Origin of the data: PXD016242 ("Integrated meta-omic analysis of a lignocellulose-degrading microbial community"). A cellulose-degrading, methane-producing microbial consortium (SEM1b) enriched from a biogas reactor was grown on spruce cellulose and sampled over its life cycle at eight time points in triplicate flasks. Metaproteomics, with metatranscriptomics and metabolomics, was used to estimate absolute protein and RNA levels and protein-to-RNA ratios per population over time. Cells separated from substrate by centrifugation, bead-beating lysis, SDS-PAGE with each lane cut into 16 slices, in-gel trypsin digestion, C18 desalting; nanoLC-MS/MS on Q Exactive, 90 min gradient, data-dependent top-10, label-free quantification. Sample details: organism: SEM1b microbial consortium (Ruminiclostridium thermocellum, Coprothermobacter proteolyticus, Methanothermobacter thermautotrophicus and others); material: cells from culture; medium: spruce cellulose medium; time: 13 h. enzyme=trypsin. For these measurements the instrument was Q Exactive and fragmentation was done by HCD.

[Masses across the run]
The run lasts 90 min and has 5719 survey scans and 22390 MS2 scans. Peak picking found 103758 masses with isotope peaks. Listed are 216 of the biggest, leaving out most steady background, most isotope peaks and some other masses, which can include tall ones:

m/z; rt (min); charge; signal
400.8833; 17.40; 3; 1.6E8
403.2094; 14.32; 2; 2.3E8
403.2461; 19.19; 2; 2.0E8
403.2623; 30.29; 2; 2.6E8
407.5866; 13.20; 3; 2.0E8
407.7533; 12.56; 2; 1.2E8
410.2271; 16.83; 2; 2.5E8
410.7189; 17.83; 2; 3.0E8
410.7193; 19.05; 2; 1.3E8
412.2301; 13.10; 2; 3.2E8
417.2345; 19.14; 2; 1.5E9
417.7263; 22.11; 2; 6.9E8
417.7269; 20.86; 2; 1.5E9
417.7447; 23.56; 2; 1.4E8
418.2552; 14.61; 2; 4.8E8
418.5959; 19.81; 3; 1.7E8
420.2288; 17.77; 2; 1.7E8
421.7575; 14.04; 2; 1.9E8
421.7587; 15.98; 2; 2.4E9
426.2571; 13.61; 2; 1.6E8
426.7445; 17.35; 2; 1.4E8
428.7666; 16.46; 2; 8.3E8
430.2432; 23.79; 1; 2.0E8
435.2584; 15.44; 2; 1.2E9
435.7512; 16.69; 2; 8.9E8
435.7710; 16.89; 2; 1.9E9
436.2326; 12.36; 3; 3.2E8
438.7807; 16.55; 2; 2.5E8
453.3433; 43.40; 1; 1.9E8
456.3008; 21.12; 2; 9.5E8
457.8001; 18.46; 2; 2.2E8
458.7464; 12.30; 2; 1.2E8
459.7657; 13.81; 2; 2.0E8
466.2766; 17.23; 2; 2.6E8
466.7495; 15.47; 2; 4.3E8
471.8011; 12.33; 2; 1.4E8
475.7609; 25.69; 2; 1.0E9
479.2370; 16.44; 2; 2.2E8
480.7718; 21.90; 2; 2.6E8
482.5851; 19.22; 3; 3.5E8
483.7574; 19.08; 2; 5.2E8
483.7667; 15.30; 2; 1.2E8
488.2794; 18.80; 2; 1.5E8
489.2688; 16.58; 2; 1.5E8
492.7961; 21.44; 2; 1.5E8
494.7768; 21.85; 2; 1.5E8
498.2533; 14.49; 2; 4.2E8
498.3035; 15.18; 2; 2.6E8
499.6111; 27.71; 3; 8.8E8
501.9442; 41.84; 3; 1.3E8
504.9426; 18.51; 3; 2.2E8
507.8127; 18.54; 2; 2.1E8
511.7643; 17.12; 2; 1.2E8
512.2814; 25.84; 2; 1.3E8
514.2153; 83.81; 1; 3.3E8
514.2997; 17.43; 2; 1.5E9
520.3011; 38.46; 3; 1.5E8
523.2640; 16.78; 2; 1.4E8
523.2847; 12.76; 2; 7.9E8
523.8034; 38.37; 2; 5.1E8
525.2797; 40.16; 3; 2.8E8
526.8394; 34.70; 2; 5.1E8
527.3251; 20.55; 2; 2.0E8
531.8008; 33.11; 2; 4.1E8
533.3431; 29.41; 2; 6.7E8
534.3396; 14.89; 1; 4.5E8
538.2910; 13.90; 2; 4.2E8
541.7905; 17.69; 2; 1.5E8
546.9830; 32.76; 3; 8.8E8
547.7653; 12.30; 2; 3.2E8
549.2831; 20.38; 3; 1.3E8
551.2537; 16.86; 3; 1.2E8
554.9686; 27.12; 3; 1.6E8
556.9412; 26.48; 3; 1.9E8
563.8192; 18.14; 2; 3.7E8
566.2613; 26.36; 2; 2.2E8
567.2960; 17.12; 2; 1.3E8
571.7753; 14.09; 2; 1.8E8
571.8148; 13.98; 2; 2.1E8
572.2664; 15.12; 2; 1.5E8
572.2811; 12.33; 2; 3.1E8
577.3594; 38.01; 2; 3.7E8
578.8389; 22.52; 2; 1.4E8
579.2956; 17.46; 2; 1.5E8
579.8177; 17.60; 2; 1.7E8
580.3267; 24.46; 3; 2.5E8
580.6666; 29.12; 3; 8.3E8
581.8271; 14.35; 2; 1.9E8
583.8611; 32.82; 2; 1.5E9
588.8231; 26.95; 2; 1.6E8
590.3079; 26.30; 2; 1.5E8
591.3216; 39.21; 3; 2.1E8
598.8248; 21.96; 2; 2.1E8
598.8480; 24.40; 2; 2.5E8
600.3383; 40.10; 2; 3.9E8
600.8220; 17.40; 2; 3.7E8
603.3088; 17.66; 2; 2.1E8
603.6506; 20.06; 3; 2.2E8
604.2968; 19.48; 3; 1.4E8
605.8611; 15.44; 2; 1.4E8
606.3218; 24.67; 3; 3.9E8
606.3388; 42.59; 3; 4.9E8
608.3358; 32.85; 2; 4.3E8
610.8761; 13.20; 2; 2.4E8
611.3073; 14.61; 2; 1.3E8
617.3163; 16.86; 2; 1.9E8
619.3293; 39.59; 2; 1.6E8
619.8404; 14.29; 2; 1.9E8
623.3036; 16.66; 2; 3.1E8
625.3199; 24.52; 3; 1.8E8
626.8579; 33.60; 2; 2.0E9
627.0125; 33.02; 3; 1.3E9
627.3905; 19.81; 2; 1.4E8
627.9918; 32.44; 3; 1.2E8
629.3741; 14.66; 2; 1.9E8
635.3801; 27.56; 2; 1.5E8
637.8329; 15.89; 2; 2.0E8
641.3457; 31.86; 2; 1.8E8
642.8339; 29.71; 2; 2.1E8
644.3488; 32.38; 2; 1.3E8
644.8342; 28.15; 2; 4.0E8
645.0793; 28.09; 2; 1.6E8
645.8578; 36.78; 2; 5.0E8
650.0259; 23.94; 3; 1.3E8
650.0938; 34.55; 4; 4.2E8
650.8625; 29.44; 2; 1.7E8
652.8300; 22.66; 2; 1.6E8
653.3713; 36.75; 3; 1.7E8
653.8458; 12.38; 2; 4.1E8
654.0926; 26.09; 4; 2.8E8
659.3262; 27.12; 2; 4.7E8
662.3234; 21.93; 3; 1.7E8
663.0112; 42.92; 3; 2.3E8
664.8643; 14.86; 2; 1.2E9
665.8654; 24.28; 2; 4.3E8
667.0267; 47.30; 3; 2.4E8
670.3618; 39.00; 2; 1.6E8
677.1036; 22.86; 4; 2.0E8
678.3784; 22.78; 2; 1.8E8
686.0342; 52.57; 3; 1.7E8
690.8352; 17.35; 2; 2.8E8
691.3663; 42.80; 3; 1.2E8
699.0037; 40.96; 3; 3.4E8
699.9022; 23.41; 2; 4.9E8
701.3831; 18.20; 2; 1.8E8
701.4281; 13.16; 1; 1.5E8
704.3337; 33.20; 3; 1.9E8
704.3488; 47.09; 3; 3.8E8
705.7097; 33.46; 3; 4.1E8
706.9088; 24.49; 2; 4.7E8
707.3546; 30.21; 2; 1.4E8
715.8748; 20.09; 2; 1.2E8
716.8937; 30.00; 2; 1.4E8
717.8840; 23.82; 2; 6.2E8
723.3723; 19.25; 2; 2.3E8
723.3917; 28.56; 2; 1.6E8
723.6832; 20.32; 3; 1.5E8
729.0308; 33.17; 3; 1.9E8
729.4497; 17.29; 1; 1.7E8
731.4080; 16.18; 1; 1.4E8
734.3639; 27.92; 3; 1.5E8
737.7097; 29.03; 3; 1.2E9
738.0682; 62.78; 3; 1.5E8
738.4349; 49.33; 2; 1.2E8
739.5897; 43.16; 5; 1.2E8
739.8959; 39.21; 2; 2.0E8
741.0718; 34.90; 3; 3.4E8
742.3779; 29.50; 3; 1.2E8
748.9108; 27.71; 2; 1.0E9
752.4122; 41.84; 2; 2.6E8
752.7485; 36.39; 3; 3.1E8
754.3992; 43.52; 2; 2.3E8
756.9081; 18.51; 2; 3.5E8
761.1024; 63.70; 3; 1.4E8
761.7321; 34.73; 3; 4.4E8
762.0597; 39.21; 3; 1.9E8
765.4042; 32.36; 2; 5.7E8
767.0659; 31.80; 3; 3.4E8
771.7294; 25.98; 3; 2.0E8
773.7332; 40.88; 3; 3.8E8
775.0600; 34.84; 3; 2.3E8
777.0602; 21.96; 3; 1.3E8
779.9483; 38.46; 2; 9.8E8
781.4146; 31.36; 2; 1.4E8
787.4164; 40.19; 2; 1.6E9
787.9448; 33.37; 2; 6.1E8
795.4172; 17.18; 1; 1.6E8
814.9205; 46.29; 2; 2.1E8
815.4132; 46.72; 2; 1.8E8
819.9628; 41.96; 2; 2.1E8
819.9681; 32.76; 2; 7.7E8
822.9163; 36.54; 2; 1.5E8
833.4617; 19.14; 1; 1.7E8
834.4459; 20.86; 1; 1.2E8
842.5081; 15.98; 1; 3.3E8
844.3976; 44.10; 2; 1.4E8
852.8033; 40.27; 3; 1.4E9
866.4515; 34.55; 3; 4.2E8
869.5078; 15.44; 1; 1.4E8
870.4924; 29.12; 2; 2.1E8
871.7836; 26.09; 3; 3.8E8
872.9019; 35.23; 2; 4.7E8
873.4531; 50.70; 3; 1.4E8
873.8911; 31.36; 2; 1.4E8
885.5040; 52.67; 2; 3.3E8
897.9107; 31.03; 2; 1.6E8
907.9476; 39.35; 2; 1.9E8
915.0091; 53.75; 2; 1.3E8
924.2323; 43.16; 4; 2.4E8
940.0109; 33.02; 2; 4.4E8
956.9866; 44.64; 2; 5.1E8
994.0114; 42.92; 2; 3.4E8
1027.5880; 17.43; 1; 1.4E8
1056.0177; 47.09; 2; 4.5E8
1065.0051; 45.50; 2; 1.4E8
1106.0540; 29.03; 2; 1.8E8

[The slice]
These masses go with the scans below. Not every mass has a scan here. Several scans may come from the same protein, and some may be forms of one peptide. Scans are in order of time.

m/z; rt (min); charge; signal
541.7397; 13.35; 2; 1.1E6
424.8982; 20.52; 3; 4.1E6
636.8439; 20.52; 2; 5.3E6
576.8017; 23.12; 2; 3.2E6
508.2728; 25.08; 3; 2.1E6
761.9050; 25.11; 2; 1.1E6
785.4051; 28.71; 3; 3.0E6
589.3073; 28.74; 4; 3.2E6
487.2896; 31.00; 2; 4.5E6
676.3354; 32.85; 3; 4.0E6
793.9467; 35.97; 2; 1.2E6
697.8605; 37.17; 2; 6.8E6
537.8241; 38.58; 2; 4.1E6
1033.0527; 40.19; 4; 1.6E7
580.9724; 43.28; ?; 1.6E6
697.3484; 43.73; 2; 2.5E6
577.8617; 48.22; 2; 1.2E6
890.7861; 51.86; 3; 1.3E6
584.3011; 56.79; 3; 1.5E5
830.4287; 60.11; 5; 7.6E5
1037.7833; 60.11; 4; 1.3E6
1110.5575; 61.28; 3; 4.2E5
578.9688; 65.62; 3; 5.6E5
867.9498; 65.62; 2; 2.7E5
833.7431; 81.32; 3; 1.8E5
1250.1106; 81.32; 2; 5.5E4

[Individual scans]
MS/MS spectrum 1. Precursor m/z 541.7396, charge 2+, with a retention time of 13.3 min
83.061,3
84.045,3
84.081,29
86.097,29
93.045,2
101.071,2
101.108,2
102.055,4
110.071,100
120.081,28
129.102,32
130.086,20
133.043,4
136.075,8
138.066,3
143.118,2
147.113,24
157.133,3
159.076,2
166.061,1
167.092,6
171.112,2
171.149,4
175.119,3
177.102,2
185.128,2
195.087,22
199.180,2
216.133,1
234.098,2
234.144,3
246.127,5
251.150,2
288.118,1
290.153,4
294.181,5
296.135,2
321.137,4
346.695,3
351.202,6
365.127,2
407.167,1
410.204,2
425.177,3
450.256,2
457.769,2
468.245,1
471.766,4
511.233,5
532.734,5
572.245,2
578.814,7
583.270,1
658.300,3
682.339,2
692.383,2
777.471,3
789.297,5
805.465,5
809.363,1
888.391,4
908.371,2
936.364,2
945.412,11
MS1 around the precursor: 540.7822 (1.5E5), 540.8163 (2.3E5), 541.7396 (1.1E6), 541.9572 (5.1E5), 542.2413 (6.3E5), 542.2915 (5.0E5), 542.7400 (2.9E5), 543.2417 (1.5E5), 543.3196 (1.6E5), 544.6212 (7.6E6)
Interpreted peaks: {"147.11": "y1 +K", "294.18": "y2 +F", "351.20": "y3 +G", "511.23": "y4 +C[Carbamidomethyl]", "658.30": "y5 +F", "888.39": "y7 +TE", "945.41": "y8 +G", "195.09": "b2 +HG", "296.14": "b3 +T", "425.18": "b4 +E", "572.25": "b5 +F", "789.30": "b7 +C[Carbamidomethyl]G", "936.36": "b8 +F", "129.10": "y1-H2O", "130.09": "y1-NH3", "321.14": "y5-NH3 2+", "407.17": "b4-H2O", "167.09": "a2", "908.37": "a8", "532.73": "prec-H2O 2+", "159.08": "int. GT", "288.12": "int. GTE", "365.13": "int. FC[Carbamidomethyl]G", "84.05": "imm. E-H2O", "84.08": "imm. K-NH3", "101.11": "imm. K", "102.06": "imm. E", "110.07": "imm. H", "120.08": "imm. F", "133.04": "imm. C(cam)"}
Best candidate: HGTEFC[Carbamidomethyl]GFK 0.99
Protein: DUF1611 domain-containing protein (HA285_07580, A0A7J4MXR9, Methanothermobacter thermautotrophicus)

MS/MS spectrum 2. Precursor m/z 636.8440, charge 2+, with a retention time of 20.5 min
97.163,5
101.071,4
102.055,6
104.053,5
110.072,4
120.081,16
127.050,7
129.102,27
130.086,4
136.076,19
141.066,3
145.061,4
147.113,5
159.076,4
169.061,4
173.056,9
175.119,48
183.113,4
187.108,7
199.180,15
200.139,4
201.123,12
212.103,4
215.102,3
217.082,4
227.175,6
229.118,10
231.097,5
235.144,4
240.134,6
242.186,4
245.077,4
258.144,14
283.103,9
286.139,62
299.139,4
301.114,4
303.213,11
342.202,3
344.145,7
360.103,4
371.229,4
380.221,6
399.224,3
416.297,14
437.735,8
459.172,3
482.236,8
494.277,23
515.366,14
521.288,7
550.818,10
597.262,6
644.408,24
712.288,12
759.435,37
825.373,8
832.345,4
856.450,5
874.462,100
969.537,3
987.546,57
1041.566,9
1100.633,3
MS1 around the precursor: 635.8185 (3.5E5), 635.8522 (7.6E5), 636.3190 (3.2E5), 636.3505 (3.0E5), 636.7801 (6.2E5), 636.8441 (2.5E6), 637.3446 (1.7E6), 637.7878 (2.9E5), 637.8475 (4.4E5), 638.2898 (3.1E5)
Interpreted peaks: {"175.12": "y1 +R", "303.21": "y2 +K", "416.30": "y3 +L", "515.37": "y4 +V", "644.41": "y5 +E", "759.44": "y6 +D", "380.22": "y6 2+", "874.46": "y7 +D", "437.74": "y7 2+", "987.55": "y8 +L", "494.28": "y8 2+", "1100.63": "y9 +I", "550.82": "y9 2+", "173.06": "b2 +GD", "286.14": "b3 +I", "399.22": "b4 +L", "856.45": "y7-H2O", "969.54": "y8-H2O", "145.06": "a2", "258.14": "a3", "371.23": "a4", "199.18": "int. IL-CO", "201.12": "int. DI-CO", "217.08": "int. DE-CO", "227.18": "int. IL", "229.12": "int. DI", "242.19": "int. LK", "245.08": "int. DE", "342.20": "int. DIL", "344.15": "int. LDD", "360.10": "int. DDE", "459.17": "int. DDEV", "102.06": "imm. E"}
Best candidate: GDILDDEVLKR 0.99
Protein: UDP-glucose 4-epimerase related protein (MTH_375, O26475, Methanothermobacter thermautotrophicus)

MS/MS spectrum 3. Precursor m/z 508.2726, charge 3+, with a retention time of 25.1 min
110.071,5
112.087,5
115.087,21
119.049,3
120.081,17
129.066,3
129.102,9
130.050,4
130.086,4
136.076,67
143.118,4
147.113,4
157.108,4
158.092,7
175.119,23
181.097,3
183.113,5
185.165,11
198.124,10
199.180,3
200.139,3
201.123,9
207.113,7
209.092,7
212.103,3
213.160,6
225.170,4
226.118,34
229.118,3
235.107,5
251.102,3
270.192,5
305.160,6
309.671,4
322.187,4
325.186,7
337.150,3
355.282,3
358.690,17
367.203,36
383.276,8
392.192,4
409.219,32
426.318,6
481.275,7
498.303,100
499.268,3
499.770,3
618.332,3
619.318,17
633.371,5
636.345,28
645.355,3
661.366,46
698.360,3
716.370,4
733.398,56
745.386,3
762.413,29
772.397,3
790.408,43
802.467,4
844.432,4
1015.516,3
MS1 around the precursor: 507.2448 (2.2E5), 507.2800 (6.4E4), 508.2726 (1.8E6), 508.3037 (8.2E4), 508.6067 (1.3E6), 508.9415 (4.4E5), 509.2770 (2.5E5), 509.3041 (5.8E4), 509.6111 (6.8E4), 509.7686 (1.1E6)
Interpreted peaks: {"175.12": "y1 +R", "322.19": "y2 +F", "409.22": "y3 +S", "636.35": "y5 +QV", "733.40": "y6 +P", "367.20": "y6 2+", "270.19": "b2 +RL", "383.28": "b3 +L", "498.30": "b4 +D", "661.37": "b5 +Y", "790.41": "b6 +E", "1015.52": "b8 +PQ", "157.11": "y1-H2O", "158.09": "y1-NH3", "305.16": "y2-NH3", "392.19": "y3-NH3", "618.33": "y5-H2O", "619.32": "y5-NH3", "309.67": "y5-H2O 2+", "716.37": "y6-NH3", "358.69": "y6-NH3 2+", "844.43": "y7-H2O", "481.28": "b4-NH3", "772.40": "b6-H2O", "355.28": "a3", "633.37": "a5", "762.41": "a6", "198.12": "int. PQ-CO", "201.12": "int. LD-CO", "207.11": "int. SF-CO", "226.12": "int. PQ", "229.12": "int. LD", "235.11": "int. SF", "325.19": "int. PQV", "112.09": "imm. R-NH3", "120.08": "imm. F", "136.08": "imm. Y"}
Best candidate: RLLDYEPQVSFR 0.99
Protein: UDP-glucose 4-epimerase related protein (MTH_375, O26475, Methanothermobacter thermautotrophicus)

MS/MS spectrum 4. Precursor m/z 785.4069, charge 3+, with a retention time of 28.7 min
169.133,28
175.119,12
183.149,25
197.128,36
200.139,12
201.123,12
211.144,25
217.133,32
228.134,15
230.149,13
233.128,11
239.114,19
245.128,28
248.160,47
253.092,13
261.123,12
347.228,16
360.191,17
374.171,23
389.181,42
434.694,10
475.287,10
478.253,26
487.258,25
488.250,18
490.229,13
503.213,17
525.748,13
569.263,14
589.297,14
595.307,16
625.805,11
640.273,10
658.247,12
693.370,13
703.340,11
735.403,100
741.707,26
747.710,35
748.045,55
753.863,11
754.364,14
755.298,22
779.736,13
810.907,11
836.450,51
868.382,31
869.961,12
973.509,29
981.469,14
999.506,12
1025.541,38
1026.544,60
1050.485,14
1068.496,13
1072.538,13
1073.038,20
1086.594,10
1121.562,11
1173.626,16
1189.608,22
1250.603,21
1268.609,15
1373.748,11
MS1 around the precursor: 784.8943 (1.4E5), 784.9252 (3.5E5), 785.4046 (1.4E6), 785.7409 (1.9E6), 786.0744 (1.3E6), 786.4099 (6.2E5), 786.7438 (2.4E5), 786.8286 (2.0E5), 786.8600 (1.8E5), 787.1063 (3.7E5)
Interpreted peaks: {"248.16": "y2 +TK", "347.23": "y3 +V", "475.29": "y4 +Q", "735.40": "y6 +PY", "836.45": "y7 +T", "973.51": "y8 +H", "1086.59": "y9 +L", "1173.63": "y10 +S", "1373.75": "y12 +SI", "869.96": "y15 2+ +HDI", "1072.54": "y18 2+ +FEE", "747.71": "y19 3+ +P", "211.14": "b2 +IP", "487.26": "b4 +FE", "868.38": "b7 +EHD", "434.69": "b7 2+", "981.47": "b8 +I", "1068.50": "b9 +S", "1268.61": "b11 +IS", "230.15": "y2-H2O", "478.25": "y8-H2O 2+", "1050.49": "b9-H2O", "525.75": "b9-H2O 2+", "1250.60": "b11-H2O", "625.81": "b11-H2O 2+", "183.15": "a2", "779.74": "prec-NH3 3+", "200.14": "int. QV-CO", "201.12": "int. IS", "217.13": "int. PF-CO", "228.13": "int. QV", "233.13": "int. PY-CO", "239.11": "int. HT", "245.13": "int. PF", "253.09": "int. HD", "261.12": "int. PY", "374.17": "int. PFE", "389.18": "int. PYQ", "488.25": "int. PYQV", "490.23": "int. TPYQ", "503.21": "int. PFEE", "589.30": "int. PYQVT", "640.27": "int. PFEEH", "755.30": "int. PFEEHD", "748.05": "y19 3+ isotope", "1073.04": "y18 2+ isotope"}
Best candidate: IPFEEHDISISLHTPYQVTK 0.99
Protein: UDP-glucose 4-epimerase related protein (MTH_375, O26475, Methanothermobacter thermautotrophicus)

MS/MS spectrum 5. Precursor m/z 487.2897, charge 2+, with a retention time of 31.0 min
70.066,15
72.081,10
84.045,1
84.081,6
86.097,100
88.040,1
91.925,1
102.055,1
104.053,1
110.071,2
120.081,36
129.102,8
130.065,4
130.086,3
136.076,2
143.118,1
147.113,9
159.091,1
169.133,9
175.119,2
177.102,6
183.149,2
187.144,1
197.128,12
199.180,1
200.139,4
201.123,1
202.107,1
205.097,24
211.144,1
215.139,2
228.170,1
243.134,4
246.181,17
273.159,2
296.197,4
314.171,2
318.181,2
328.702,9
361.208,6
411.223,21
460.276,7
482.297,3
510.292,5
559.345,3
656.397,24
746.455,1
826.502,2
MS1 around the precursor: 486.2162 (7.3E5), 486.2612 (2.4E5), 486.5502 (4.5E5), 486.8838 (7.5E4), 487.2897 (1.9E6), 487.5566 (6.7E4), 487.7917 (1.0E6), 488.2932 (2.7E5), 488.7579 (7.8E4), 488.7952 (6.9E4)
Interpreted peaks: {"147.11": "y1 +K", "246.18": "y2 +V", "361.21": "y3 +D", "460.28": "y4 +V", "559.35": "y5 +V", "656.40": "y6 +P", "328.70": "y6 2+", "826.50": "y8 +GL", "205.10": "b2 +FG", "318.18": "b3 +L", "129.10": "y1-H2O", "130.09": "y1-NH3", "228.17": "y2-H2O", "177.10": "a2", "169.13": "int. PV-CO", "183.15": "int. LP-CO", "197.13": "int. PV", "211.14": "int. LP", "296.20": "int. PVV", "314.17": "int. VVD", "411.22": "int. PVVD", "510.29": "int. PVVDV", "70.07": "imm. P", "72.08": "imm. V", "84.08": "imm. K-NH3", "86.10": "imm. L/I", "88.04": "imm. D", "120.08": "imm. F"}
Best candidate: FGLPVVDVK 0.99
Protein: DUF1611 domain-containing protein (HA285_07580, A0A7J4MXR9, Methanothermobacter thermautotrophicus)

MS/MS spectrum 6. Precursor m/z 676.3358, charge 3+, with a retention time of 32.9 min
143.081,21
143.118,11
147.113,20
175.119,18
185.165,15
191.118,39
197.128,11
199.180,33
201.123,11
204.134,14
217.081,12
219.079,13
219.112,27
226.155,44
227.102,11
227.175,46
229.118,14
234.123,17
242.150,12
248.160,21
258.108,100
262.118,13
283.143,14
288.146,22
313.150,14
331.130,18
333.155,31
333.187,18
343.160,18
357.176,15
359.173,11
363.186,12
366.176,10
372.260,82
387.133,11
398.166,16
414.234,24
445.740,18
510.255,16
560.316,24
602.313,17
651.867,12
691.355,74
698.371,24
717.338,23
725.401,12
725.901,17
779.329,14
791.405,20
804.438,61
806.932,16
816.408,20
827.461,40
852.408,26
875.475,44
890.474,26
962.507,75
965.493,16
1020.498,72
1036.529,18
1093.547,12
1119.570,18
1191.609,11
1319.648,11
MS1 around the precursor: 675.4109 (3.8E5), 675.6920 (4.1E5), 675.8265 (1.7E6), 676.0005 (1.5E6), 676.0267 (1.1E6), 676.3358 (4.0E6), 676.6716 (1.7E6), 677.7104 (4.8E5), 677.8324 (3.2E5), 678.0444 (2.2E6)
Interpreted peaks: {"147.11": "y1 +K", "372.26": "y3 +PK", "602.31": "y5 +DD", "717.34": "y6 +D", "359.17": "y6 2+", "816.41": "y7 +V", "1020.50": "y9 +GF", "1119.57": "y10 +V", "1319.65": "y12 +EA", "219.11": "b2 +FA", "333.16": "b3 +N", "191.12": "a2", "357.18": "int. AGVE"}
Best candidate: FANFAGVEAVGFVDDDPKK isolated at M+1 0.99
Protein: DUF1611 domain-containing protein (HA285_07580, A0A7J4MXR9, Methanothermobacter thermautotrophicus)

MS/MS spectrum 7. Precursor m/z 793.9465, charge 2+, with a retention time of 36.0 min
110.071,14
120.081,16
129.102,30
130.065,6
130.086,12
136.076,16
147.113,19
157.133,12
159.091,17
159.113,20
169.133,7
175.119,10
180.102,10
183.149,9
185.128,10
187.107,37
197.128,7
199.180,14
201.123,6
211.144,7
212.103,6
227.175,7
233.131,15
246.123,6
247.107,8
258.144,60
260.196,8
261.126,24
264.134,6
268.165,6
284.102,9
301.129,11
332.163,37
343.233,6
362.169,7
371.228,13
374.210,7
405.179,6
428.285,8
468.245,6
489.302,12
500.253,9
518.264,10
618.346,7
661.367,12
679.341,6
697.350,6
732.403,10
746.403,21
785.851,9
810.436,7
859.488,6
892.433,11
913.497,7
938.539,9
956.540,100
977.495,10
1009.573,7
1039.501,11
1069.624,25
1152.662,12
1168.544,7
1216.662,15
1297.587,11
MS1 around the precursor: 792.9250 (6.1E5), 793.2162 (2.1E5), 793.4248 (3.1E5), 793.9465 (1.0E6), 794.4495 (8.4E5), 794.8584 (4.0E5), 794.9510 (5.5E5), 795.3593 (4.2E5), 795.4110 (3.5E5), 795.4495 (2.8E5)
Interpreted peaks: {"147.11": "y1 +K", "260.20": "y2 +L", "489.30": "y5 +GTA", "618.35": "y6 +E", "746.40": "y8 +GA", "859.49": "y9 +I", "956.54": "y10 +P", "1069.62": "y11 +L", "1216.66": "y12 +M[Oxidation]", "187.11": "b2 +SV", "258.14": "b3 +A", "371.23": "b4 +I", "518.26": "b5 +M[Oxidation]", "129.10": "y1-H2O", "130.09": "y1-NH3", "1152.66": "y12-CH4SO", "500.25": "b5-H2O", "159.11": "a2", "343.23": "a4", "157.13": "int. AI-CO", "183.15": "int. LP-CO", "185.13": "int. AI", "211.14": "int. LP", "233.13": "int. IM[Oxidation]-CO", "261.13": "int. IM[Oxidation]", "268.17": "int. PIG", "332.16": "int. AIM[Oxidation]", "374.21": "int. IM[Oxidation]L", "468.25": "int. PIGAE"}
Best candidate: SVAIM[Oxidation]LPIGAEGTALK 0.99
Protein: DUF1611 domain-containing protein (HA285_07580, A0A7J4MXR9, Methanothermobacter thermautotrophicus)

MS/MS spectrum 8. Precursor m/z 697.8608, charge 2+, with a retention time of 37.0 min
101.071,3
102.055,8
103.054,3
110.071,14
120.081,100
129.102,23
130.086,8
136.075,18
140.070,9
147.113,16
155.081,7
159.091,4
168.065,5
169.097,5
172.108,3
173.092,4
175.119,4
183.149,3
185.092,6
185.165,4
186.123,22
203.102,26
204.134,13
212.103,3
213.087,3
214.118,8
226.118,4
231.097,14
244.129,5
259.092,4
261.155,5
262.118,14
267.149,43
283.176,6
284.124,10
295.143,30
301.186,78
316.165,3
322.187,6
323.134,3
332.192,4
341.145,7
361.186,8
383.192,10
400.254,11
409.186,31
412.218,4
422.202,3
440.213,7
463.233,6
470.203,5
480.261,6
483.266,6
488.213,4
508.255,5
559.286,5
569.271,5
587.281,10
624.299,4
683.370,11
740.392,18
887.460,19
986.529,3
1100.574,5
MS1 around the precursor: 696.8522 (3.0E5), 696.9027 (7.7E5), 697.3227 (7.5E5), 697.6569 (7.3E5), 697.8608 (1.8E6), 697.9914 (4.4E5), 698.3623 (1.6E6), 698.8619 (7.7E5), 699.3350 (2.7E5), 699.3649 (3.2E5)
Interpreted peaks: {"147.11": "y1 +K", "204.13": "y2 +G", "301.19": "y3 +P", "400.25": "y4 +V", "683.37": "y7 +PGE", "740.39": "y8 +G", "887.46": "y9 +F", "986.53": "y10 +V", "1100.57": "y11 +N", "295.14": "b2 +FF", "409.19": "b3 +N", "508.26": "b4 +V", "129.10": "y1-H2O", "130.09": "y1-NH3", "186.12": "y2-H2O", "283.18": "y3-H2O", "267.15": "a2", "480.26": "a4", "155.08": "int. GP", "212.10": "int. GPG", "214.12": "int. NV", "262.12": "int. FN", "284.12": "int. PGE", "341.15": "int. GPGE", "361.19": "int. FNV", "383.19": "int. PGEV", "102.06": "imm. E", "120.08": "imm. F"}
Best candidate: FFNVFGPGEVPGK 0.99
Protein: UDP-glucose 4-epimerase related protein (MTH_375, O26475, Methanothermobacter thermautotrophicus)

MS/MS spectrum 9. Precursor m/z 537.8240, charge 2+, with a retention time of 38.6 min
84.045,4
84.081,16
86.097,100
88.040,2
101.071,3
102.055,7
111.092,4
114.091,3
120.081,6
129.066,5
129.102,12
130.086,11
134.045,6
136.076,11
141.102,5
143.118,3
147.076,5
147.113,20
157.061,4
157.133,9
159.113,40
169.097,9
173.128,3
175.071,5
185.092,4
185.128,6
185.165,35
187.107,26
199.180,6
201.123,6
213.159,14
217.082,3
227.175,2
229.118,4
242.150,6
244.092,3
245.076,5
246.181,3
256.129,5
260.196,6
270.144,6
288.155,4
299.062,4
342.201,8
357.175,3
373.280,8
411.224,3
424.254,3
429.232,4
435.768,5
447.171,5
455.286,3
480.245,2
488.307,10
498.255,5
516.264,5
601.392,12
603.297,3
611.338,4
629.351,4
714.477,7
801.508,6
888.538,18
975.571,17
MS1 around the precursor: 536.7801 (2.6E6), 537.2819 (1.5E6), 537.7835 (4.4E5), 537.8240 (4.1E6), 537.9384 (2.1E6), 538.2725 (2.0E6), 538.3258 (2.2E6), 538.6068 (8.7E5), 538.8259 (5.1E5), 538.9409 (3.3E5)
Interpreted peaks: {"147.11": "y1 +K", "260.20": "y2 +I", "373.28": "y3 +L", "488.31": "y4 +D", "601.39": "y5 +L", "714.48": "y6 +L", "801.51": "y7 +S", "888.54": "y8 +S", "975.57": "y9 +S", "187.11": "b2 +VS", "129.10": "y1-H2O", "130.09": "y1-NH3", "435.77": "y8-H2O 2+", "169.10": "b2-H2O", "256.13": "b3-H2O", "159.11": "a2", "147.08": "int. SS-CO", "157.06": "int. SS-H2O", "173.13": "int. SL-CO", "175.07": "int. SS", "199.18": "int. LL-CO", "201.12": "int. SL", "227.18": "int. LL", "229.12": "int. LD", "270.14": "int. SSL-H2O", "288.16": "int. SSL", "342.20": "int. LLD", "429.23": "int. SLLD", "455.29": "int. LLDL", "84.08": "imm. K-NH3", "86.10": "imm. L/I", "88.04": "imm. D"}
Best candidate: VSSSLLDLIK 0.99
Protein: DUF1611 domain-containing protein (HA285_07580, A0A7J4MXR9, Methanothermobacter thermautotrophicus)

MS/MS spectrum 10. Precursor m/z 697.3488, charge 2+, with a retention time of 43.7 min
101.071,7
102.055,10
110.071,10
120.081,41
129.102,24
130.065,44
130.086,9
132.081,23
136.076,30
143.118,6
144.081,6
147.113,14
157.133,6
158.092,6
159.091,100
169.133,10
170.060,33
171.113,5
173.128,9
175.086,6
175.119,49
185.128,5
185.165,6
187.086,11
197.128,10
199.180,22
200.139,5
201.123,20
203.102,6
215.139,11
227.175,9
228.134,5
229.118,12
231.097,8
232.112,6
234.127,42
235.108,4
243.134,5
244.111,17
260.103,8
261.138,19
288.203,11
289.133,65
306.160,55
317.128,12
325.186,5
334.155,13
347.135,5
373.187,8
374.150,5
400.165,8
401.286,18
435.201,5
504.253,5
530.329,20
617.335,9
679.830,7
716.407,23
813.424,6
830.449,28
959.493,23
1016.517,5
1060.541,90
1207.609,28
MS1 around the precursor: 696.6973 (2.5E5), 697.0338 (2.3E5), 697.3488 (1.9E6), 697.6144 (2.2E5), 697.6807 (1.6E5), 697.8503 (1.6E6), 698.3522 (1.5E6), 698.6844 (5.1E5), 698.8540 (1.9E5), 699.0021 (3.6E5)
Interpreted peaks: {"175.12": "y1 +R", "288.20": "y2 +I", "401.29": "y3 +L", "530.33": "y4 +E", "716.41": "y5 +W", "830.45": "y6 +N", "959.49": "y7 +E", "1060.54": "y8 +T", "1207.61": "y9 +F", "334.16": "b2 +WF", "435.20": "b3 +T", "158.09": "y1-NH3", "813.42": "y6-NH3", "306.16": "a2", "199.18": "int. LI-CO", "203.10": "int. TE-CO", "215.14": "int. EL-CO", "227.18": "int. LI", "231.10": "int. TE", "243.13": "int. EL", "102.06": "imm. E", "120.08": "imm. F", "159.09": "imm. W"}
Best candidate: WFTENWELIR 0.99
Protein: UDP-glucose 4-epimerase related protein (MTH_375, O26475, Methanothermobacter thermautotrophicus)

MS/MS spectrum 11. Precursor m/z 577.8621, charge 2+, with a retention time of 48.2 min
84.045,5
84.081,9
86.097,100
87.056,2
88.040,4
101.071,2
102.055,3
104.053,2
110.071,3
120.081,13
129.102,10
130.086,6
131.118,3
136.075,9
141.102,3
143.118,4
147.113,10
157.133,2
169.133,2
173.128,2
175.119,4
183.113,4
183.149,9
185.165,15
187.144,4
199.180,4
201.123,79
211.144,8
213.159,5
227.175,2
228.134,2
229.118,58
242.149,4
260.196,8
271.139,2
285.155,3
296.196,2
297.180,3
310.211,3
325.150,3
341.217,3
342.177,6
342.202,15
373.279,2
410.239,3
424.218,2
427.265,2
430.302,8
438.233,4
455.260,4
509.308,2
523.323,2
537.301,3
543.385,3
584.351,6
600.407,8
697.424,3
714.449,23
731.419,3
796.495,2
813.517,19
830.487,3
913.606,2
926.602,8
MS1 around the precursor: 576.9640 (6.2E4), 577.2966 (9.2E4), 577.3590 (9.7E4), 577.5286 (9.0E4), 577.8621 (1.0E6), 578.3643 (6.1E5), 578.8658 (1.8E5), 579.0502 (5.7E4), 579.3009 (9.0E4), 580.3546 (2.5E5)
Interpreted peaks: {"147.11": "y1 +K", "260.20": "y2 +L", "373.28": "y3 +I", "430.30": "y4 +G", "543.39": "y5 +L", "600.41": "y6 +G", "714.45": "y7 +N", "813.52": "y8 +V", "926.60": "y9 +L", "229.12": "b2 +DL", "342.20": "b3 +L", "129.10": "y1-H2O", "130.09": "y1-NH3", "697.42": "y7-NH3", "796.50": "y8-NH3", "537.30": "b5-H2O", "88.04": "a1", "201.12": "a2", "185.17": "int. LV-CO", "199.18": "int. LL-CO", "213.16": "int. LV", "227.18": "int. LL", "228.13": "int. GLG", "271.14": "int. VNG", "285.16": "int. NGL", "341.22": "int. GLGI", "342.18": "int. NGLG", "84.08": "imm. K-NH3", "86.10": "imm. L/I", "87.06": "imm. N"}
Best candidate: DLLVNGLGILK 0.99
Protein: UDP-glucose 4-epimerase related protein (MTH_375, O26475, Methanothermobacter thermautotrophicus)

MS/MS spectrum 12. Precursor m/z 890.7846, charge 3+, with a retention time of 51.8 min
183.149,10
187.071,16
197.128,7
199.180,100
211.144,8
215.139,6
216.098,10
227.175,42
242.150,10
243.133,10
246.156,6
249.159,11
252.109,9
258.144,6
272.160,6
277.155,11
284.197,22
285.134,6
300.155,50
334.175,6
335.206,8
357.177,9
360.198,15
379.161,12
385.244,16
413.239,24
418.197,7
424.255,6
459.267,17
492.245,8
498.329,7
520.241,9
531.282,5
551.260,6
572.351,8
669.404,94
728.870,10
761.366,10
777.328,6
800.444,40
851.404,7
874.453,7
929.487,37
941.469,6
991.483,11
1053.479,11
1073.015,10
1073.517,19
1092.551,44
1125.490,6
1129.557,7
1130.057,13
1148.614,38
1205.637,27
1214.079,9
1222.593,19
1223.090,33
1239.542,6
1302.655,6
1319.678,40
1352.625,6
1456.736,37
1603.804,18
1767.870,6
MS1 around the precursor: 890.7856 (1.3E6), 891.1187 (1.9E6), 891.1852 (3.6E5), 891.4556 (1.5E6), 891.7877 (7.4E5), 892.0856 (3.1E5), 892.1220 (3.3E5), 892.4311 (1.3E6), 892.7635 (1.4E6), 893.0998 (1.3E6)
Interpreted peaks: {"246.16": "y2 +AR", "360.20": "y3 +N", "459.27": "y4 +V", "572.35": "y5 +I", "669.40": "y6 +P", "335.21": "y6 2+", "800.44": "y7 +M", "929.49": "y8 +E", "1092.55": "y9 +Y", "1205.64": "y10 +L", "1319.68": "y11 +N", "1456.74": "y12 +H", "728.87": "y12 2+", "1603.80": "y13 +F", "991.48": "y16 2+ +TNY", "1073.02": "y17 2+ +Y", "1129.56": "y18 2+ +L", "1222.59": "y20 2+ +GE", "227.18": "b2 +LL", "284.20": "b3 +G", "413.24": "b4 +E", "1302.66": "y11-NH3", "1214.08": "y20-NH3 2+", "199.18": "a2", "385.24": "a4", "183.15": "int. PI-CO", "187.07": "int. GE", "211.14": "int. PI", "215.14": "int. EL-CO", "216.10": "int. TN", "243.13": "int. EL", "249.16": "int. LY-CO", "252.11": "int. HN", "277.16": "int. LY", "285.13": "int. FH", "300.16": "int. LGE", "379.16": "int. YTN", "424.26": "int. PIVN", "492.25": "int. LYTN", "520.24": "int. NLYE", "1073.52": "y17 2+ isotope", "1130.06": "y18 2+ isotope", "1223.09": "y20 2+ isotope"}
Best candidate: LLGELYTNYFHNLYEMPIVNAR 0.99
Protein: UDP-glucose 4-epimerase related protein (MTH_375, O26475, Methanothermobacter thermautotrophicus)

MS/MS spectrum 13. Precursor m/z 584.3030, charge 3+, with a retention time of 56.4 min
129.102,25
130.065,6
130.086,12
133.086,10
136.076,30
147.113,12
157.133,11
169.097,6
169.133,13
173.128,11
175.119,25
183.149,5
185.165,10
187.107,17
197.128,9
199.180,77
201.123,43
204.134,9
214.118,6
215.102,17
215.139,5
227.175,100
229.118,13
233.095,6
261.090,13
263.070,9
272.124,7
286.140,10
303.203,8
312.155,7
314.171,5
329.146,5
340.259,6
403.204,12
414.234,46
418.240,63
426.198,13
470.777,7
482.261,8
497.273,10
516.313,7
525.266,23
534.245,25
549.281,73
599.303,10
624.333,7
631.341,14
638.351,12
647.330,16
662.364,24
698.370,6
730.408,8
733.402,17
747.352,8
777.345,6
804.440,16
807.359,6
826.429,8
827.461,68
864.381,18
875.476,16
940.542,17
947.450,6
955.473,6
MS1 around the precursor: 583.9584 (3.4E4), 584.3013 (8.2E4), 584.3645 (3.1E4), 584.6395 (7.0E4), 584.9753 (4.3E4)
Interpreted peaks: {"175.12": "y1 +R", "418.24": "y4 +GSV", "549.28": "y5 +M", "662.36": "y6 +I", "733.40": "y7 +A", "804.44": "y8 +A", "875.48": "y9 +A", "777.35": "b8", "947.45": "b10 +VA", "497.27": "b6-H2O", "214.12": "int. AAA", "286.14": "int. DVA"}
Best candidate: AGSLSVM[Oxidation]DVAAAIMGSVR 0.65; or AGSLSVM[Oxidation]DVAAALMGSVR 0.25
Mass alone cannot separate the I and L versions.
Protein: DUF1611 domain-containing protein (HA285_07580, A0A7J4MXR9, Methanothermobacter thermautotrophicus)
Probably mixed in: LLLPVDNVVGK, charge 2, m/z 583.86; its peaks: y1 147.11, y2 204.13, b2 227.18, y3 303.20, b3 340.26, y5 516.31, y6 631.34, y7 730.41, y8 827.46, y9 940.54

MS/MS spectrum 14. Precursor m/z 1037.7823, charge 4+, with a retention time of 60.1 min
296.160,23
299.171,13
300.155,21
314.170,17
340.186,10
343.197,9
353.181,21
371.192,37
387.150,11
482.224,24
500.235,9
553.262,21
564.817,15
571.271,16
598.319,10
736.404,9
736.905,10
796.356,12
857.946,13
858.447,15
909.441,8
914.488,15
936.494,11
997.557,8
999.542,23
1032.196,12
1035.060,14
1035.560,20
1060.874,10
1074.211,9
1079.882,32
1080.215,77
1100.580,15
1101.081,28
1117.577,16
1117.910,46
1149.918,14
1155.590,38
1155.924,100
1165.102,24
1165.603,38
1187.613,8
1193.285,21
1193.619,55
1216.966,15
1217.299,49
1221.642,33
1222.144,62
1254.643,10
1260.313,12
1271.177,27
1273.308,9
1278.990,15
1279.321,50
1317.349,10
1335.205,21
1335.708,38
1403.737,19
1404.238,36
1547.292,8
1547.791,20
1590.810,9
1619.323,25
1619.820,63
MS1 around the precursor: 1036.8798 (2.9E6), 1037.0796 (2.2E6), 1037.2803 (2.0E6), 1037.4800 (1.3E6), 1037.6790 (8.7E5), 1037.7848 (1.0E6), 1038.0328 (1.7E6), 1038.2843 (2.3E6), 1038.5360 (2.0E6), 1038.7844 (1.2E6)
Interpreted peaks: {"564.82": "y10 2+", "736.40": "y13 2+ +LTE", "857.95": "y15 2+ +NE", "914.49": "y16 2+ +I", "999.54": "y18 2+ +GI", "1035.06": "y19 2+ +A", "1100.58": "y20 2+ +M", "1165.10": "y21 2+ +E", "1221.64": "y22 2+ +I", "1271.18": "y23 2+ +V", "1335.21": "y24 2+ +Q", "1403.74": "y25 2+ +H", "1547.29": "y28 2+ +GTE", "1590.81": "y29 2+ +S", "1060.87": "y29 3+", "1619.32": "y30 2+ +G", "1079.88": "y30 3+", "1117.58": "y31 3+ +L", "1155.59": "y32 3+ +N", "1193.29": "y33 3+ +I", "1216.97": "y34 3+ +A", "1278.99": "y36 3+ +GE", "314.17": "b3 +EAI", "371.19": "b4 +G", "500.24": "b5 +E", "571.27": "b6 +A", "997.56": "y9-NH3", "296.16": "b3-H2O", "353.18": "b4-H2O", "482.22": "b5-H2O", "553.26": "b6-H2O", "343.20": "a4", "299.17": "int. AIN", "300.16": "int. IGE", "736.91": "y13 2+ isotope", "858.45": "y15 2+ isotope", "1035.56": "y19 2+ isotope", "1080.22": "y30 3+ isotope", "1101.08": "y20 2+ isotope", "1117.91": "y31 3+ isotope", "1155.92": "y32 3+ isotope", "1165.60": "y21 2+ isotope", "1193.62": "y33 3+ isotope", "1217.30": "y34 3+ isotope", "1222.14": "y22 2+ isotope", "1279.32": "y36 3+ isotope", "1335.71": "y24 2+ isotope", "1404.24": "y25 2+ isotope", "1547.79": "y28 2+ isotope", "1619.82": "y30 2+ isotope"}
Best candidate: EAIGEAINLGSGTEHQVIEMAGIINELTENPAGVVYRPR 0.99
Protein: UDP-glucose 4-epimerase related protein (MTH_375, O26475, Methanothermobacter thermautotrophicus)

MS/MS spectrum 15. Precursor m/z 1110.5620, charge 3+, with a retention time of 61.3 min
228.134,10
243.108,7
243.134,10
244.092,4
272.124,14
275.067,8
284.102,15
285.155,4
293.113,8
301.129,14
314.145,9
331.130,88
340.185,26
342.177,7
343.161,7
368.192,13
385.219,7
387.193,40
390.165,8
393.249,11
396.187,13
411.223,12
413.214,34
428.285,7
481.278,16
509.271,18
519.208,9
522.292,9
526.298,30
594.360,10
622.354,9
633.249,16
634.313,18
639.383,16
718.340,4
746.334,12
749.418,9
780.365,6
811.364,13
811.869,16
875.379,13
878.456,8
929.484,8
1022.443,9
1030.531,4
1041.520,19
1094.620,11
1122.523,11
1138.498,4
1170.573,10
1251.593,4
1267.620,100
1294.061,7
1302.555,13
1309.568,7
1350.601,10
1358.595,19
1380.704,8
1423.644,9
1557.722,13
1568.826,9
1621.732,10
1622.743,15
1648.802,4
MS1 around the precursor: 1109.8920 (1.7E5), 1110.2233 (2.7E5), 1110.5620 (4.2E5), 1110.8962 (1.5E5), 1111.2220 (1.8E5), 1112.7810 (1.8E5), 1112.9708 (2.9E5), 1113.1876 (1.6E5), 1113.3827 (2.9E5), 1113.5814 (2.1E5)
Interpreted peaks: {"393.25": "y3 +FVK", "522.29": "y4 +E", "749.42": "y6 +NI", "878.46": "y7 +E", "1041.52": "y8 +Y", "1170.57": "y9 +E", "1267.62": "y10 +P", "634.31": "y10 2+", "1380.70": "y11 +I", "314.15": "b4", "413.21": "b5 +V", "526.30": "b6 +I", "639.38": "b7 +I", "1094.62": "b11", "396.19": "b5-NH3", "509.27": "b6-NH3", "622.35": "b7-NH3", "385.22": "a5", "243.11": "int. GAN", "285.16": "int. ANV", "340.19": "int. IPE", "342.18": "int. GANV", "343.16": "int. LDN", "390.17": "int. PEY", "519.21": "int. PEYE", "633.25": "int. PEYEN", "746.33": "int. PEYENI"}
Best candidate: AGANVIILDNLSSSYEWNIPEYENIEFVK isolated at M+2 0.85; or none of these 0.15
Protein: UDP-glucose 4-epimerase related protein (MTH_375, O26475, Methanothermobacter thermautotrophicus)

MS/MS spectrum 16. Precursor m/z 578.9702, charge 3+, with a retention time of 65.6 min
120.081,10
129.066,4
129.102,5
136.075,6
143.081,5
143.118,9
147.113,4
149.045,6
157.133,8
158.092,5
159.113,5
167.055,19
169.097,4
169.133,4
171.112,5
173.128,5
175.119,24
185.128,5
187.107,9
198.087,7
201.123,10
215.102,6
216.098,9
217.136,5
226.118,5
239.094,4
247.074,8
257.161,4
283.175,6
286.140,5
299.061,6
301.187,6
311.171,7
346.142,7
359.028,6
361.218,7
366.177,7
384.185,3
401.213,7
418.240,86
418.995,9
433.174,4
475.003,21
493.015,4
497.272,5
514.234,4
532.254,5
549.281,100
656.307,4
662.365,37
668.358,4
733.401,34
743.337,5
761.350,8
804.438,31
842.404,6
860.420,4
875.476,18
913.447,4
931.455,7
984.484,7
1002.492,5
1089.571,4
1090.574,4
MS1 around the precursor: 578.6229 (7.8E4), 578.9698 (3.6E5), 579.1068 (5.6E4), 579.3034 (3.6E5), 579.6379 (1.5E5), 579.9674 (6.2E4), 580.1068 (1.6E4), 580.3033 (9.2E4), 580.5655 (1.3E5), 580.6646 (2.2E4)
Interpreted peaks: {"175.12": "y1 +R", "361.22": "y3 +SV", "418.24": "y4 +G", "549.28": "y5 +M", "662.37": "y6 +I", "733.40": "y7 +A", "804.44": "y8 +A", "875.48": "y9 +A", "1089.57": "y11 +DV", "129.07": "b2 +AG", "216.10": "b3 +S", "761.35": "b8", "860.42": "b9 +V", "931.46": "b10 +A", "1002.49": "b11 +A", "158.09": "y1-NH3", "257.16": "y2-NH3", "401.21": "y4-NH3", "532.25": "y5-NH3", "198.09": "b3-H2O", "311.17": "b4-H2O", "497.27": "b6-H2O", "743.34": "b8-H2O", "842.40": "b9-H2O", "913.45": "b10-H2O", "984.48": "b11-H2O", "143.08": "int. AA", "143.12": "int. VA-CO", "157.13": "int. AI-CO", "159.11": "int. SV-CO", "169.10": "int. SV-H2O", "171.11": "int. VA", "173.13": "int. SL-CO", "185.13": "int. AI", "187.11": "int. SV", "201.12": "int. SL", "215.10": "int. DV", "247.07": "int. MD", "286.14": "int. DVA", "346.14": "int. VMD", "433.17": "int. SVMD", "1090.57": "y11 isotope"}
Best candidate: AGSLSVMDVAAAIMGSVR 0.70; or AGSLSVMDVAAALMGSVR 0.25
Mass alone cannot separate the I and L versions.
Protein: DUF1611 domain-containing protein (HA285_07580, A0A7J4MXR9, Methanothermobacter thermautotrophicus)

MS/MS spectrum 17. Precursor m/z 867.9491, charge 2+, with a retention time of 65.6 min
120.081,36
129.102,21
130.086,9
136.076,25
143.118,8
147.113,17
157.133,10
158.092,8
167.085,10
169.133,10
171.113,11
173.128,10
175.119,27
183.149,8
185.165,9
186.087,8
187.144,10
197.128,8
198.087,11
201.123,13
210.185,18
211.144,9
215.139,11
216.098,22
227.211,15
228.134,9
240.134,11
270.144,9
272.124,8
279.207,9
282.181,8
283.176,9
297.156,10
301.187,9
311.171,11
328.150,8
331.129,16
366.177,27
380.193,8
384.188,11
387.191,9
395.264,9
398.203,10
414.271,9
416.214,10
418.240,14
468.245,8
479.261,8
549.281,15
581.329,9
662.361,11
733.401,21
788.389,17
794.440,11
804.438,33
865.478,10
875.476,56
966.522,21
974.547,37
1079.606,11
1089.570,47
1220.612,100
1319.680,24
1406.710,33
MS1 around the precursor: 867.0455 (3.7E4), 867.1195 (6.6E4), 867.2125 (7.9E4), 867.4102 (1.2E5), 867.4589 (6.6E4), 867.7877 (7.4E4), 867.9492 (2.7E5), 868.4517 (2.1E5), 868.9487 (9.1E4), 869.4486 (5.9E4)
Interpreted peaks: {"175.12": "y1 +R", "418.24": "y4 +GSV", "549.28": "y5 +M", "662.36": "y6 +I", "733.40": "y7 +A", "804.44": "y8 +A", "875.48": "y9 +A", "974.55": "y10 +V", "1089.57": "y11 +D", "1220.61": "y12 +M", "1319.68": "y13 +V", "1406.71": "y14 +S", "216.10": "b3 +AGS", "416.21": "b5 +LS", "158.09": "y1-NH3", "479.26": "y10-NH3 2+", "198.09": "b3-H2O", "311.17": "b4-H2O", "398.20": "b5-H2O", "143.12": "int. VA-CO", "171.11": "int. VA", "173.13": "int. SL-CO", "201.12": "int. SL"}
Best candidate: AGSLSVMDVAAAIMGSVR 0.70; or AGSLSVMDVAAALMGSVR 0.25
Mass alone cannot separate the I and L versions.
Protein: DUF1611 domain-containing protein (HA285_07580, A0A7J4MXR9, Methanothermobacter thermautotrophicus)

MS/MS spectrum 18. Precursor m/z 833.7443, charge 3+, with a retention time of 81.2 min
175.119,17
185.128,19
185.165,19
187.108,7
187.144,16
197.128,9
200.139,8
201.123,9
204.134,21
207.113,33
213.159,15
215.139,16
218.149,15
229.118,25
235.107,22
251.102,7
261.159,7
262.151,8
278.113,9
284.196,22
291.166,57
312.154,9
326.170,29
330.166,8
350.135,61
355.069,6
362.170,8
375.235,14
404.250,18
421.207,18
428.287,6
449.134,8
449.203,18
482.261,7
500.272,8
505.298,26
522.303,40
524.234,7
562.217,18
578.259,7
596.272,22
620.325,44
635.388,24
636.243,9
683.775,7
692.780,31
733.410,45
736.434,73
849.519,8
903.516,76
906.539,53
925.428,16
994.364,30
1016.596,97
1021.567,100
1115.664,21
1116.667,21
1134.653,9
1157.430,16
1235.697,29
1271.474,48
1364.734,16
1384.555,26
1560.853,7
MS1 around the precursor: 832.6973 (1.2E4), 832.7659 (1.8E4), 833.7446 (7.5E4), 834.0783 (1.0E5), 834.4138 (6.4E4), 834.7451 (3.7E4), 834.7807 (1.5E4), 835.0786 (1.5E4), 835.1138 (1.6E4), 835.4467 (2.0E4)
Interpreted peaks: {"204.13": "y2 +GK", "291.17": "y3 +S", "404.25": "y4 +L", "505.30": "y5 +T", "620.33": "y6 +D", "733.41": "y7 +L", "903.52": "y9 +AV", "1016.60": "y10 +I", "1115.66": "y11 +V", "229.12": "b2 +ID", "562.22": "b5 +ADM[Oxidation]", "994.36": "b9", "1157.43": "b10 +Y", "1271.47": "b11 +N", "1384.56": "b12 +L", "187.11": "y2-NH3", "201.12": "a2", "284.20": "int. VIA", "312.15": "int. LDT-H2O", "330.17": "int. LDT", "449.13": "int. DADM[Oxidation]", "1116.67": "y11 isotope"}
Best candidate: IDADM[Oxidation]STEDYNLVIAVLDTLSGK 0.99
Protein: Uncharacterized protein (COPRO5265_0483, B5Y7U4, Coprothermobacter proteolyticus)

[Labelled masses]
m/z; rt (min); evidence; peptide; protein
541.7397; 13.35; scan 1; HGTEFC[Carbamidomethyl]GFK; DUF1611 domain-containing protein (A0A7J4MXR9)
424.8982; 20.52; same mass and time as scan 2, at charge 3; GDILDDEVLKR; UDP-glucose 4-epimerase related protein (O26475)
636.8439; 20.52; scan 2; GDILDDEVLKR; UDP-glucose 4-epimerase related protein (O26475)
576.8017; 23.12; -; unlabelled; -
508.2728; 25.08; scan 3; RLLDYEPQVSFR; UDP-glucose 4-epimerase related protein (O26475)
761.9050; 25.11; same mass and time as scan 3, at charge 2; RLLDYEPQVSFR; UDP-glucose 4-epimerase related protein (O26475)
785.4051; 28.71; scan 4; IPFEEHDISISLHTPYQVTK; UDP-glucose 4-epimerase related protein (O26475)
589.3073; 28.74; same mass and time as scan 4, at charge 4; IPFEEHDISISLHTPYQVTK; UDP-glucose 4-epimerase related protein (O26475)
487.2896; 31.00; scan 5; FGLPVVDVK; DUF1611 domain-containing protein (A0A7J4MXR9)
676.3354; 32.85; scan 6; FANFAGVEAVGFVDDDPKK isolated at M+1; DUF1611 domain-containing protein (A0A7J4MXR9)
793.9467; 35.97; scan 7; SVAIM[Oxidation]LPIGAEGTALK; DUF1611 domain-containing protein (A0A7J4MXR9)
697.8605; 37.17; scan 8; FFNVFGPGEVPGK; UDP-glucose 4-epimerase related protein (O26475)
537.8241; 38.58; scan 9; VSSSLLDLIK; DUF1611 domain-containing protein (A0A7J4MXR9)
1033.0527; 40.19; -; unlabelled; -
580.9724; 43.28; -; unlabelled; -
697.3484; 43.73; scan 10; WFTENWELIR; UDP-glucose 4-epimerase related protein (O26475)
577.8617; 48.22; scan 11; DLLVNGLGILK; UDP-glucose 4-epimerase related protein (O26475)
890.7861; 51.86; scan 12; LLGELYTNYFHNLYEMPIVNAR; UDP-glucose 4-epimerase related protein (O26475)
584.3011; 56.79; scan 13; AGSLSVM[Oxidation]DVAAAIMGSVR (I or L uncertain); DUF1611 domain-containing protein (A0A7J4MXR9)
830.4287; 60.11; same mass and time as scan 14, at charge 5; EAIGEAINLGSGTEHQVIEMAGIINELTENPAGVVYRPR; UDP-glucose 4-epimerase related protein (O26475)
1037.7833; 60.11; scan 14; EAIGEAINLGSGTEHQVIEMAGIINELTENPAGVVYRPR; UDP-glucose 4-epimerase related protein (O26475)
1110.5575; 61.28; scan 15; AGANVIILDNLSSSYEWNIPEYENIEFVK isolated at M+2; UDP-glucose 4-epimerase related protein (O26475)
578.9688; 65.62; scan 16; AGSLSVMDVAAAIMGSVR (I or L uncertain); DUF1611 domain-containing protein (A0A7J4MXR9)
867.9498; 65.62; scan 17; AGSLSVMDVAAAIMGSVR (I or L uncertain); DUF1611 domain-containing protein (A0A7J4MXR9)
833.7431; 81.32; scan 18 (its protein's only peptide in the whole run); IDADM[Oxidation]STEDYNLVIAVLDTLSGK; Uncharacterized protein (B5Y7U4) (rests on one peptide)
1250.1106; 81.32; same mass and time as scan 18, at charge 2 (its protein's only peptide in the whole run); IDADM[Oxidation]STEDYNLVIAVLDTLSGK; Uncharacterized protein (B5Y7U4) (rests on one peptide)

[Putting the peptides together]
- Scans 1, 5, 6, 7, 9, 13, 16 and 17: 6 peptides of DUF1611 domain-containing protein (HA285_07580, A0A7J4MXR9, Methanothermobacter thermautotrophicus). These scans cover residues 28-65, 71-86, 210-227 and 324-332 of its 350 residues.
- Scans 2, 3, 4, 8, 10, 11, 12, 14 and 15: 9 peptides of UDP-glucose 4-epimerase related protein (MTH_375, O26475, Methanothermobacter thermautotrophicus). These scans cover residues 34-73, 101-111, 140-194, 242-280, 298-309 and 318-327 of its 332 residues.